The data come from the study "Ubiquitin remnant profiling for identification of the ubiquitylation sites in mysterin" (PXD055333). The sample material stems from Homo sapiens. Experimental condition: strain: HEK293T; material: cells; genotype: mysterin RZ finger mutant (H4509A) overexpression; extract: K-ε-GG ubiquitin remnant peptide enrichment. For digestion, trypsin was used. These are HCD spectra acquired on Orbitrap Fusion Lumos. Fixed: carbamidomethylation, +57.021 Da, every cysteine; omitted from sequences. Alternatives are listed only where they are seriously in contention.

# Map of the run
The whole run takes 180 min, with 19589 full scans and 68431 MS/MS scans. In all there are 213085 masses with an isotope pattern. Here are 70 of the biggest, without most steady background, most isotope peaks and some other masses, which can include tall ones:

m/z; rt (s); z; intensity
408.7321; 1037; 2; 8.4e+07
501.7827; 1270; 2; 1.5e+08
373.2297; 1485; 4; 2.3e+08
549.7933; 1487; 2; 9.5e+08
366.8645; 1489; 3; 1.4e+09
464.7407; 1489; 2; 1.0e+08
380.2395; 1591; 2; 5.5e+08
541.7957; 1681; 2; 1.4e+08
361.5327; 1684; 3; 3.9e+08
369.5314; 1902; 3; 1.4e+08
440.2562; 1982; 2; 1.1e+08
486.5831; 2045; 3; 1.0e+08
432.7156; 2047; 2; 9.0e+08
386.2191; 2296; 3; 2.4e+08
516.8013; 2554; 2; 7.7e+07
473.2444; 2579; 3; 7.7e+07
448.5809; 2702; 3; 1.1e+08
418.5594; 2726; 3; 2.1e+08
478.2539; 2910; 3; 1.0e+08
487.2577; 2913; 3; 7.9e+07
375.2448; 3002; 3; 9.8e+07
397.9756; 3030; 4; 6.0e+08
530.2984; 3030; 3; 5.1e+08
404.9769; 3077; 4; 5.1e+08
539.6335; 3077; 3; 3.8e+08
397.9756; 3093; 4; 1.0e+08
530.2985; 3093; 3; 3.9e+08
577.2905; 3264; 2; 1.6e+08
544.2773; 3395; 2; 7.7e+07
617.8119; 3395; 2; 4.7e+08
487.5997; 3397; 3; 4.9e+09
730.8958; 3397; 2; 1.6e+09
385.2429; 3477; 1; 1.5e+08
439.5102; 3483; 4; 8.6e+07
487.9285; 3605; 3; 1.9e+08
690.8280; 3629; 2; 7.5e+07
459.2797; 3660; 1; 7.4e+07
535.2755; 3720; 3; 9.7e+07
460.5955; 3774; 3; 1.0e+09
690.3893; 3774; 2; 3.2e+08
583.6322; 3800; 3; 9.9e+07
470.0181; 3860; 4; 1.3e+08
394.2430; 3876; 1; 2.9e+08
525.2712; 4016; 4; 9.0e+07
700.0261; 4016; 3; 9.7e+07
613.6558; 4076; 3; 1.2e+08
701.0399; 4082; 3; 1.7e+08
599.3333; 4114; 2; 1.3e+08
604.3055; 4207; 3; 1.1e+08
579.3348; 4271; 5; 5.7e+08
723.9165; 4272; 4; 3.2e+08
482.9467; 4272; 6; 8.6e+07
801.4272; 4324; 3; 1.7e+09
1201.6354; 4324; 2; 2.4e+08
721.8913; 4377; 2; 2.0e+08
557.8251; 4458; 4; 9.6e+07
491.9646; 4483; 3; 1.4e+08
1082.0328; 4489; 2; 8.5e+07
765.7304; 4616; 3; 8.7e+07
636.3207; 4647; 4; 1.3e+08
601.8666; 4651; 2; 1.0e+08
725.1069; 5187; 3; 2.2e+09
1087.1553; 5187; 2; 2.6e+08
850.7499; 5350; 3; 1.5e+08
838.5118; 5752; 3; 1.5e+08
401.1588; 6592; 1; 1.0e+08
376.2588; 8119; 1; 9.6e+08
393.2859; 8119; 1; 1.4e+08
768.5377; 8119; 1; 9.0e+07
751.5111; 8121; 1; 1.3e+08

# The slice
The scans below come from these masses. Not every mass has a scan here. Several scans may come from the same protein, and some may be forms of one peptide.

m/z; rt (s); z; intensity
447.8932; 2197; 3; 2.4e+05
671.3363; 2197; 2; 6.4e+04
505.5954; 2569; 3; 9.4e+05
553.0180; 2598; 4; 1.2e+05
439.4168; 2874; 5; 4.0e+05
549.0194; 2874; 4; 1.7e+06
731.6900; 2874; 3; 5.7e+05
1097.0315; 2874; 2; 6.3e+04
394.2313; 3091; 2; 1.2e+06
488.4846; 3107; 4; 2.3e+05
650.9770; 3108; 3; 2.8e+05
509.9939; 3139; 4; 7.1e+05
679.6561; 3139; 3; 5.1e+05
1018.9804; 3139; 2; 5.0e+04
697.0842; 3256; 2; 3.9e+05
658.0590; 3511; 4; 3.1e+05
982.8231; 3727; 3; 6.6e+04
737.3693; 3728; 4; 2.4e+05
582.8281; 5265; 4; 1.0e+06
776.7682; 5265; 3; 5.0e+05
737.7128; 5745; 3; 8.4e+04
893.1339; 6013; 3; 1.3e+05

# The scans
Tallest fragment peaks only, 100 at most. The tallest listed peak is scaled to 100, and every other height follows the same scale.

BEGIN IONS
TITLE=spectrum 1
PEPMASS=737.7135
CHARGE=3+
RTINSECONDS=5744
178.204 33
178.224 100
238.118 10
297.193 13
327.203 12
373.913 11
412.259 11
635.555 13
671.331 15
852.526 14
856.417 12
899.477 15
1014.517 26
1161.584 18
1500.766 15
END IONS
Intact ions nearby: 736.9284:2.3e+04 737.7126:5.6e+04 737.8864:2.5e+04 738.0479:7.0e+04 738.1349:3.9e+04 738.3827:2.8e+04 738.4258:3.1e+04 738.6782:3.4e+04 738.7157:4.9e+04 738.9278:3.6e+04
Ion assignments: 1014.517 y6; 1161.584 y7; 899.477 y13++; 1500.766 y10; 671.331 y4
Possible peptides:
  IN[Deamidated]GQPISPELFTK[GG]YFWR | 85%
Protein: Folylpolyglutamate synthase, mitochondrial (FPGS, Q05932)

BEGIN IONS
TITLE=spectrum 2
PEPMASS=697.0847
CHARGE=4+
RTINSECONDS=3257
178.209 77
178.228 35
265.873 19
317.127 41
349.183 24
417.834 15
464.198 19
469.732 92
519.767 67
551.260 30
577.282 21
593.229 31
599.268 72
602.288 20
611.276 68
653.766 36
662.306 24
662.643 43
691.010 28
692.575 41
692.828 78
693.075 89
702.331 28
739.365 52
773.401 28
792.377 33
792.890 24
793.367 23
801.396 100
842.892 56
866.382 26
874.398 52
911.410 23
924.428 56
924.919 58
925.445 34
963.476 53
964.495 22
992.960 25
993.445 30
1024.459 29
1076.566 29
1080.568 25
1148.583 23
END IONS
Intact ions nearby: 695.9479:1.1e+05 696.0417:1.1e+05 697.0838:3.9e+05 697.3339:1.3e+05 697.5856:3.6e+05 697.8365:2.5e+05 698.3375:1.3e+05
Ion assignments: 801.396 b7; 469.732 b8++; 693.075 p-NH3++++ iso1; 692.828 p-NH3++++; 611.276 y5; 519.767 y8++; 924.428 y15++; 842.892 y14++; 963.476 y7-H2O; 874.398 b15++; 739.365 y6; 662.643 y16+++ iso1; 692.575 p-H2O++++; 792.377 y13++; 551.260 b9++; 702.331 b6; 773.401 a7; 992.960 y16++; 349.183 y3; 662.306 y16+++; 964.495 y7-NH3; 577.282 y9++
Possible peptides:
  RGQTCVVHYTGMLEDGK[GG]KFDSSR | 85%
  RGQTCVVHYTGMLEDGKK[GG]FDSSR | 5%
Positional isomers that this scan does not fully resolve.
Protein: Peptidyl-prolyl cis-trans isomerase FKBP1A (FKBP1A, P62942)

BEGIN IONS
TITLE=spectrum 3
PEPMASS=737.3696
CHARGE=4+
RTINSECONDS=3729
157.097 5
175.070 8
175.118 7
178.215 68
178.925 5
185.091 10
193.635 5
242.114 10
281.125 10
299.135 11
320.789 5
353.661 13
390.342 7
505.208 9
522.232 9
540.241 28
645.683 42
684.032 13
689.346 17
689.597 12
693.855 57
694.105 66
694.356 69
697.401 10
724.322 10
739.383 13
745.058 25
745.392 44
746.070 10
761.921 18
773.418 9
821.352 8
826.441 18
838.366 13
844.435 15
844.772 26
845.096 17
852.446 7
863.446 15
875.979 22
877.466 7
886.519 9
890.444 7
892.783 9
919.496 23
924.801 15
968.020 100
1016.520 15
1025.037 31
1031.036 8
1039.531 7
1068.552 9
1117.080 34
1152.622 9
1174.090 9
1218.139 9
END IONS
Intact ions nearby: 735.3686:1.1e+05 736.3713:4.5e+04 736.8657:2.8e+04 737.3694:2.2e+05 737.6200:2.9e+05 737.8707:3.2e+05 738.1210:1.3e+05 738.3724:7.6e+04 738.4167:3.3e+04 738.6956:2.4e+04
Ion assignments: 968.020 y15++; 694.356 y24++++ iso2; 694.105 y24++++ iso1; 693.855 y24++++; 745.392 y18+++ iso1; 645.683 y15+++; 1117.080 y18++; 1025.037 y16++; 540.241 internal PSGPSN; 844.772 y21+++ iso1; 745.058 y18+++; 919.496 y14++; 875.979 y13++; 826.441 y12++; 761.921 y11++; 863.446 y22+++; 844.435 y21+++; 1016.520 y16-NH3++; 924.801 b25+++; 299.135 internal PSN; 242.114 internal PSG; 185.091 internal SP; 697.401 y10++; 281.125 internal PSN-H2O; 773.418 y5; 1152.622 y8; 886.519 y6; 1068.552 y17++; 1174.090 y19++; 175.070 b2; 175.118 y1; 157.097 internal SP-CO
Possible peptides:
  SSPSGPSNPSNPSVEEKLEHLEK[GG]QVR | 95%
Protein: BRI3-binding protein (BRI3BP, Q8WY22)

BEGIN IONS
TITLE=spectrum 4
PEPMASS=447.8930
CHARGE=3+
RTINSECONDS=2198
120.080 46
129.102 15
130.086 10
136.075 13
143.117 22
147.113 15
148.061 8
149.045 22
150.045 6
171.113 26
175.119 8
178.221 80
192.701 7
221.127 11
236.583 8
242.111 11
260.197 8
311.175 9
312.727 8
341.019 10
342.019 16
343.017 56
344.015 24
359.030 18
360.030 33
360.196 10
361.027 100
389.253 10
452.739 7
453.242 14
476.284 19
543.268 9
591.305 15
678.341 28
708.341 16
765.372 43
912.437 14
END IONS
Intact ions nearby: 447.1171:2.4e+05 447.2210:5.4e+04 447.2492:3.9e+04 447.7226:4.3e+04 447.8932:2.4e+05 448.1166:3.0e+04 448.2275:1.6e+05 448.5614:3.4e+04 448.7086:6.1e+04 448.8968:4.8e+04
Ion assignments: 120.080 imm. F; 765.372 y6; 678.341 y5; 171.113 b2; 143.117 a2; 476.284 y3; 147.113 y1; 591.305 y4; 129.102 y1-H2O; 912.437 y7; 389.253 y2; 130.086 y1-NH3; 311.175 b4-H2O
Possible peptides:
  VAASTFSSDSK[GG]K | 99%
Protein: U3 small nucleolar RNA-associated protein 18 homolog (UTP18, Q9Y5J1)

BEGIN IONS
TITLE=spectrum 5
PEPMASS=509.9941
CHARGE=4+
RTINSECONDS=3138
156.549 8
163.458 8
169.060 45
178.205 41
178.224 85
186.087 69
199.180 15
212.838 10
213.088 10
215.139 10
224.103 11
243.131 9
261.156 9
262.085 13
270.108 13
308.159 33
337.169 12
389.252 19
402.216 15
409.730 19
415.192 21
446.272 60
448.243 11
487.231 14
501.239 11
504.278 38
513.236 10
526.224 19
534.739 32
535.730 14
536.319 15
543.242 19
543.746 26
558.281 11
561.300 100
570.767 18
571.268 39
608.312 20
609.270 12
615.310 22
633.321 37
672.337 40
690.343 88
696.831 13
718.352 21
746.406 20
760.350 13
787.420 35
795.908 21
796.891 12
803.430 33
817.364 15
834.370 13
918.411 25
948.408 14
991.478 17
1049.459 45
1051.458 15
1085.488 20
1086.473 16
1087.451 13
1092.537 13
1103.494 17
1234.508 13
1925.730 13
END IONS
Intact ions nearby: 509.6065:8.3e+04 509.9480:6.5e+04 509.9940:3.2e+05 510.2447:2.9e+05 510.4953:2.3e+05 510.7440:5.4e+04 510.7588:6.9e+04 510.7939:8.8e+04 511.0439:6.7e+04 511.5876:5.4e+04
Ion assignments: 561.300 y4; 690.343 y5; 186.087 b2; 446.272 y3; 169.060 b2-NH3; 672.337 y5-H2O; 803.430 y6; 543.746 b10-H2O++ iso1; 795.908 y13++; 415.192 internal DGK[GG]; 1085.488 b10-H2O; 389.252 y2; 543.242 b10-H2O++; 1103.494 b10; 991.478 y8; 1086.473 b10-NH3; 402.216 y6++; 262.085 internal TC; 1092.537 y9; 696.831 y11++; 270.108 b3-NH3
Possible peptides:
  GQTCVVHYTGMLEDGK[GG]K | 95%
Protein: Peptidyl-prolyl cis-trans isomerase FKBP1A (FKBP1A, P62942)

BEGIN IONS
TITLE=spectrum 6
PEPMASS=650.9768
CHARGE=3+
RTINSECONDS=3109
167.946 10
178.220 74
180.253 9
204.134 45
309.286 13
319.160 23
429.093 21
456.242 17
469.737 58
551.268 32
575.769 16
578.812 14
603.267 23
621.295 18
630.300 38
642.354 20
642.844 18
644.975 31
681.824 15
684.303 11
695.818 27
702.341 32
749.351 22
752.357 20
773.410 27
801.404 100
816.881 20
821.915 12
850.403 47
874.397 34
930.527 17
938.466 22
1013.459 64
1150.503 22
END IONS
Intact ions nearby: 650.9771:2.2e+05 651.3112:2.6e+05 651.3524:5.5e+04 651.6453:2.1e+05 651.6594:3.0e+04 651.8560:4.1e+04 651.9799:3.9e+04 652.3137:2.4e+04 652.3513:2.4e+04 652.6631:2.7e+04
Against scan 2, the neutral mass is about 834.40 Da lighter. The peaks in common include that scan's b6, b7, b8++, b9++ and b15++. Shifted by that mass, divided by the ion's charge: that scan's y16++ to 575.769 (y10++ here).
Ion assignments: 801.404 b7; 1013.459 y9; 469.737 b8++; 850.403 y8; 204.134 y2; 630.300 b11++; 874.397 b15++; 702.341 b6; 551.268 b9++; 644.975 p-H2O+++; 773.410 a7; 695.818 b12++; 319.160 y3; 603.267 b5; 749.351 y7; 938.466 b8; 1150.503 y10; 816.881 b14++; 752.357 b13++; 621.295 b11-H2O++; 575.769 y10++
Possible peptides:
  RGQTCVVHYTGMLEDGK | 99%
Protein: Peptidyl-prolyl cis-trans isomerase FKBP1A (FKBP1A, P62942)

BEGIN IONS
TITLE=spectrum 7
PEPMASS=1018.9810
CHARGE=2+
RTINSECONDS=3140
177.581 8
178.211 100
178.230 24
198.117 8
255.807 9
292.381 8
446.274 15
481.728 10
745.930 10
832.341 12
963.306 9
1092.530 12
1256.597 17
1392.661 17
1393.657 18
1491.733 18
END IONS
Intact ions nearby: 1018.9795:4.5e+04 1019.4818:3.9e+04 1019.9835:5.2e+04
Ion assignments: 1393.657 y11 iso1; 1491.733 y12; 1392.661 y11; 446.274 y3; 1092.530 y9
Possible peptides:
  GQTCVVHYTGMLEDGK[GG]K | 85%
  GQTCVVHYTGMLEDGKK[GG] | 5%
Positional isomers that this scan does not fully resolve.
Protein: Peptidyl-prolyl cis-trans isomerase FKBP1A (FKBP1A, P62942)

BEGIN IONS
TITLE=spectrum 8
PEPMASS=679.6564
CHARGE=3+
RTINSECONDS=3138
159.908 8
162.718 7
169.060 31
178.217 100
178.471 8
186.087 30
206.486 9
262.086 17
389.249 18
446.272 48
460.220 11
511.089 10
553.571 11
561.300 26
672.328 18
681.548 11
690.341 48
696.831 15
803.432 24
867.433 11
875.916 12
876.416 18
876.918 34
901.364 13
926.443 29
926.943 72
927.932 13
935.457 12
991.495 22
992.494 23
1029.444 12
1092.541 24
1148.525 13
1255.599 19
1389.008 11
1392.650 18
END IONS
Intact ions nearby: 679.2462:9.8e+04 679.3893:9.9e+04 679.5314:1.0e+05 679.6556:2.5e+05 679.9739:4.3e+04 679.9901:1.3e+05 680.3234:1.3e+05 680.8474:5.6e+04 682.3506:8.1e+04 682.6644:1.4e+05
Same neutral mass as scan 5, in a different charge state and at about the same time. The peaks in common include scan 5's y2, y3, y4, y5, y6, y8, y9 and y11++.
Ion assignments: 690.341 y5; 446.272 y3; 876.918 y14++ iso2; 169.060 b2-NH3; 186.087 b2; 926.443 y15++; 561.300 y4; 1092.541 y9; 803.432 y6; 992.494 y8 iso1; 991.495 y8; 1255.599 y10; 1392.650 y11; 672.328 y5-H2O; 876.416 y14++ iso1; 389.249 y2; 262.086 internal TC; 696.831 y11++; 1029.444 b9-NH3; 875.916 y14++; 460.220 internal TCVV
Possible peptides:
  GQTCVVHYTGMLEDGK[GG]K | 95%
Protein: Peptidyl-prolyl cis-trans isomerase FKBP1A (FKBP1A, P62942)

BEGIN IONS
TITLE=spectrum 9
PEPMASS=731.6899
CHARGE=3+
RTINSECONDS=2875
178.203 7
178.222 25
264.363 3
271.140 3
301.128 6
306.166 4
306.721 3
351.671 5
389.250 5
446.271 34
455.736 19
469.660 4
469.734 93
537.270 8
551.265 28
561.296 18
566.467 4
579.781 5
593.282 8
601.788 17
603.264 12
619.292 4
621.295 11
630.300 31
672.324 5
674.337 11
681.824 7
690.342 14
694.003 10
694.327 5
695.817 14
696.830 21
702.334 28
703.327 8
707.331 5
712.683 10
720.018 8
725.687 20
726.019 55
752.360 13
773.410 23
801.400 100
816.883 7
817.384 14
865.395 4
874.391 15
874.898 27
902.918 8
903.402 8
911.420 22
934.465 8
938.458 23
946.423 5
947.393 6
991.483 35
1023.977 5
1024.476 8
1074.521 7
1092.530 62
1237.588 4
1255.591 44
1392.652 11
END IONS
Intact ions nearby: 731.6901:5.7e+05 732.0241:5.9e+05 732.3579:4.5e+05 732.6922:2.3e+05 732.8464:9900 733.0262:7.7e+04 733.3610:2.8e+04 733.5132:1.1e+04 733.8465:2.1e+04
Against scan 7, the neutral mass is about 156.10 Da heavier. Shared peaks include that scan's y3, y9 and y11.
Ion assignments: 801.400 b7; 469.734 b8++; 1092.530 y9; 726.019 p-NH3+++; 1255.591 y10; 991.483 y8; 446.271 y3; 630.300 b11++; 702.334 b6; 551.265 b9++; 874.898 b15++ iso1; 773.410 a7; 938.458 b8; 696.830 y11++; 725.687 p-H2O+++; 561.296 y4; 601.788 b10++; 874.391 b15++; 695.817 b12++; 817.384 b14++ iso1; 690.342 y5; 752.360 b13++; 603.264 b5; 621.295 b11-H2O++; 1392.652 y11; 674.337 a6; 593.282 b10-NH3++; 934.465 y7; 1024.476 b17++ iso1; 1074.521 y9-H2O; 816.883 b14++; 301.128 internal HY; 672.324 y5-H2O; 351.671 b6++; 1023.977 b17++; 389.250 y2; 619.292 y10-H2O++; 865.395 b15-H2O++; 1237.588 y10-H2O
Possible peptides:
  RGQTCVVHYTGMLEDGK[GG]K | 90%
  RGQTCVVHYTGMLEDGKK[GG] | 5%
Positional isomers that this scan does not fully resolve.
Protein: Peptidyl-prolyl cis-trans isomerase FKBP1A (FKBP1A, P62942)

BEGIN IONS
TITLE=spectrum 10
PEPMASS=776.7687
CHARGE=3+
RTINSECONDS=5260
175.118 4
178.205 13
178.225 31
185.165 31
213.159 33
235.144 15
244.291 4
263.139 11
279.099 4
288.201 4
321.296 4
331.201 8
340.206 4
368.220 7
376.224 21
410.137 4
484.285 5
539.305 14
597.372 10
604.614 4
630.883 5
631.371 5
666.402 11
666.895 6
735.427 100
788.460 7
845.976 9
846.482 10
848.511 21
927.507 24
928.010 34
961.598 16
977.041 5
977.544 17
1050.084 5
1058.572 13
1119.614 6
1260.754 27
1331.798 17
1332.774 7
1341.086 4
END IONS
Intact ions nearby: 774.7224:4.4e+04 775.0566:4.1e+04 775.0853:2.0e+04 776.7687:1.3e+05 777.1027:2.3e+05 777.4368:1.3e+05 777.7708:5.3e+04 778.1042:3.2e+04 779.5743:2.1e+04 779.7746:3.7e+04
Ion assignments: 735.427 y6; 928.010 y15++ iso1; 213.159 b2; 185.165 a2; 1260.754 y10; 927.507 y15++; 376.224 b3; 848.511 y7; 1331.798 y11; 961.598 y8; 235.144 internal YV-CO; 539.305 y4; 1058.572 y17++; 263.139 internal YV; 666.402 y11++; 846.482 b14++ iso1; 845.976 b14++; 788.460 y13++; 368.220 y6++; 630.883 y10++; 977.041 y16++; 484.285 internal LAGK[GG]; 279.099 internal YD; 410.137 internal YDM; 175.118 y1
Possible peptides:
  VLYVYDMLAGK[GG]LIPVHQVR | 99%
Protein: U3 small nucleolar RNA-associated protein 18 homolog (UTP18, Q9Y5J1)

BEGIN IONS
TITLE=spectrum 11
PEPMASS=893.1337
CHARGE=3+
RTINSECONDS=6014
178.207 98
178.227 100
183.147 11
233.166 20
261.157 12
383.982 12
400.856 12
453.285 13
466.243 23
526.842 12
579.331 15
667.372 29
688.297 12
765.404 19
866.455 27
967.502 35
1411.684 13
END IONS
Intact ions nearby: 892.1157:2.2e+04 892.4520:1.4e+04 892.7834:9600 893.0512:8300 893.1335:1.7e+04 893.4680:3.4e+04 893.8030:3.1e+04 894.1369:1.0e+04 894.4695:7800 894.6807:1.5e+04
Ion assignments: 967.502 y7; 866.455 y6; 466.243 y3; 233.166 a2; 765.404 y5; 579.331 y4; 1411.684 y11; 453.285 b4-H2O; 261.157 b2
Possible peptides:
  IFPIK[GG]DVPLETDDLTTWLYQR | 90%
Protein: Acyl-CoA:lysophosphatidylglycerol acyltransferase 1 (LPGAT1, Q92604)

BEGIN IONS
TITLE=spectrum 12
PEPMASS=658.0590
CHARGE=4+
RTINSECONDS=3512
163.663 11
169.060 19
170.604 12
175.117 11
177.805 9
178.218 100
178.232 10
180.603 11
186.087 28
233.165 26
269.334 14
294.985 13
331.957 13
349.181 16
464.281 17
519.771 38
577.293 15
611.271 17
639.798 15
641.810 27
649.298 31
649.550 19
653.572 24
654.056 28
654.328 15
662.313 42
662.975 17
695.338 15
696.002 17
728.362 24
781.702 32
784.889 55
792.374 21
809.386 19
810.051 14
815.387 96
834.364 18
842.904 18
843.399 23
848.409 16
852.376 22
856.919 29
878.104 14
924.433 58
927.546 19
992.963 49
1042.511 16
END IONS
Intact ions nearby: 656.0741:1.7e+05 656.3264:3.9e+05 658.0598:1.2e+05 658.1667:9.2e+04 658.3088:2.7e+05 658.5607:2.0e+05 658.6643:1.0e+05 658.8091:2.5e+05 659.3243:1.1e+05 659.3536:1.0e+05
Relative to scan 2, the neutral mass is about 156.10 Da lighter. The peaks in common include that scan's y5, y8++, y9++, y13++, y14++, y15++, y16++ and y16+++.
Ion assignments: 815.387 y20+++; 924.433 y15++; 992.963 y16++; 662.313 y16+++; 519.771 y8++; 781.702 y19+++; 186.087 b2; 641.810 y10++; 728.362 y18+++; 843.399 y14++ iso1; 792.374 y13++; 169.060 b2-NH3; 842.904 y14++; 611.271 y5; 349.181 y3; 1042.511 y17++; 695.338 y17+++; 577.293 y9++; 175.117 y1
Possible peptides:
  GQTCVVHYTGMLEDGK[GG]KFDSSR | 75%
  GQTCVVHYTGMLEDGKK[GG]FDSSR | 20%
Positional isomers that this scan does not fully resolve.
Protein: Peptidyl-prolyl cis-trans isomerase FKBP1A (FKBP1A, P62942)

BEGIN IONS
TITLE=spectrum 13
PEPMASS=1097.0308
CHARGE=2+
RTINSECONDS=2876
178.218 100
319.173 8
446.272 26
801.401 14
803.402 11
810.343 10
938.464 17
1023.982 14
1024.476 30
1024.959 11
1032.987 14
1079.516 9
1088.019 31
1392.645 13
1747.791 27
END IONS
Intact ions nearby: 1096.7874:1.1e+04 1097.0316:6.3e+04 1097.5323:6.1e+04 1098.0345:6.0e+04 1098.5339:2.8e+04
Same neutral mass as scan 9, at another charge and at about the same time. Recurring here: that scan's b7, b8, b17++, y3 and y11.
Ion assignments: 1088.019 p-H2O++; 1024.476 b17++ iso1; 1747.791 b15; 446.272 y3; 938.464 b8; 1023.982 b17++; 801.401 b7; 1392.645 y11
Possible peptides:
  RGQTCVVHYTGMLEDGK[GG]K | 60%
Protein: Peptidyl-prolyl cis-trans isomerase FKBP1A (FKBP1A, P62942), if the peptide is right

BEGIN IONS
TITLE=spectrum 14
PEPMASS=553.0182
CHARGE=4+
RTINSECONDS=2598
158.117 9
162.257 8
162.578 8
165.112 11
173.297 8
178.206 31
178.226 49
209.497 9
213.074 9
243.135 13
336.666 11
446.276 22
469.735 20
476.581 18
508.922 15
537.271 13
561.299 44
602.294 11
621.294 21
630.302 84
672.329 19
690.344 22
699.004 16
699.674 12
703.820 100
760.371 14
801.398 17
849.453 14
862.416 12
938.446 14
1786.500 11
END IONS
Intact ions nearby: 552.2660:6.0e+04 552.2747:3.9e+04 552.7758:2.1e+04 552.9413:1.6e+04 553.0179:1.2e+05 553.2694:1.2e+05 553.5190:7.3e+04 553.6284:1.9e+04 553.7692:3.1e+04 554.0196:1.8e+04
Compared with scan 9, the neutral mass is about 16.00 Da heavier. Shared peaks include that scan's b7, b8++, b11++, y3, y4 and y5. Moved by the same mass, divided by the ion's charge: that scan's b12++ to 703.820.
Ion assignments: 703.820 b12++; 630.302 b11++; 561.299 y4; 446.276 y3; 690.344 y5; 621.294 b11-H2O++; 469.735 b8++; 672.329 y5-H2O; 801.398 b7; 243.135 internal LE; 336.666 y5-H2O++
Possible peptides:
  RGQTCVVHYTGM[Oxidation]LEDGK[GG]K | 80%
  RGQTCVVHYTGM[Oxidation]LEDGKK[GG] | 5%
Positional isomers that this scan does not fully resolve.
Protein: Peptidyl-prolyl cis-trans isomerase FKBP1A (FKBP1A, P62942)

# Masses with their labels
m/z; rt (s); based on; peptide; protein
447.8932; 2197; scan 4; VAASTFSSDSK[GG]K; UTP18
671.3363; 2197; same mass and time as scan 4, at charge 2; VAASTFSSDSK[GG]K; UTP18
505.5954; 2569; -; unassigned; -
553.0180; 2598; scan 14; RGQTCVVHYTGM[Oxidation]LEDGK[GG]K (site uncertain); FKBP1A
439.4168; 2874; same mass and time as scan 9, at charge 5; RGQTCVVHYTGMLEDGK[GG]K (site uncertain); FKBP1A
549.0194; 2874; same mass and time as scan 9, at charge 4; RGQTCVVHYTGMLEDGK[GG]K (site uncertain); FKBP1A
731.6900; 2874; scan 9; RGQTCVVHYTGMLEDGK[GG]K (site uncertain); FKBP1A
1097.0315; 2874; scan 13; RGQTCVVHYTGMLEDGK[GG]K (uncertain); FKBP1A, if the peptide is right
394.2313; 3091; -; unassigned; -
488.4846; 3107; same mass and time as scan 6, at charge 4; RGQTCVVHYTGMLEDGK; FKBP1A
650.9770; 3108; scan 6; RGQTCVVHYTGMLEDGK; FKBP1A
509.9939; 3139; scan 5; GQTCVVHYTGMLEDGK[GG]K; FKBP1A
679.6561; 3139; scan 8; GQTCVVHYTGMLEDGK[GG]K; FKBP1A
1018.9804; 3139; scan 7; GQTCVVHYTGMLEDGK[GG]K (site uncertain); FKBP1A
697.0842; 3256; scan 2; RGQTCVVHYTGMLEDGK[GG]KFDSSR (site uncertain); FKBP1A
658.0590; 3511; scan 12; GQTCVVHYTGMLEDGK[GG]KFDSSR (site uncertain); FKBP1A
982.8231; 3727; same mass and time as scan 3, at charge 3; SSPSGPSNPSNPSVEEKLEHLEK[GG]QVR; BRI3BP
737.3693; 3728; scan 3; SSPSGPSNPSNPSVEEKLEHLEK[GG]QVR; BRI3BP
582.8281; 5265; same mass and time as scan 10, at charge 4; VLYVYDMLAGK[GG]LIPVHQVR; UTP18
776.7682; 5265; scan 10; VLYVYDMLAGK[GG]LIPVHQVR; UTP18
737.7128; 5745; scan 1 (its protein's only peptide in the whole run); IN[Deamidated]GQPISPELFTK[GG]YFWR; FPGS (rests on one peptide)
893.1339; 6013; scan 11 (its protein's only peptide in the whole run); IFPIK[GG]DVPLETDDLTTWLYQR; LPGAT1 (rests on one peptide)

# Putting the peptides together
- Scans 2, 5, 6, 7, 8, 9, 12 and 14: 5 peptides of Peptidyl-prolyl cis-trans isomerase FKBP1A (FKBP1A, P62942). These scans cover residues 19-41 of its 108 residues. Scan 13 may belong here too.
- Scans 4 and 10: 2 peptides of U3 small nucleolar RNA-associated protein 18 homolog (UTP18, Q9Y5J1). These scans cover residues 319-337 and 385-396 of its 556 residues.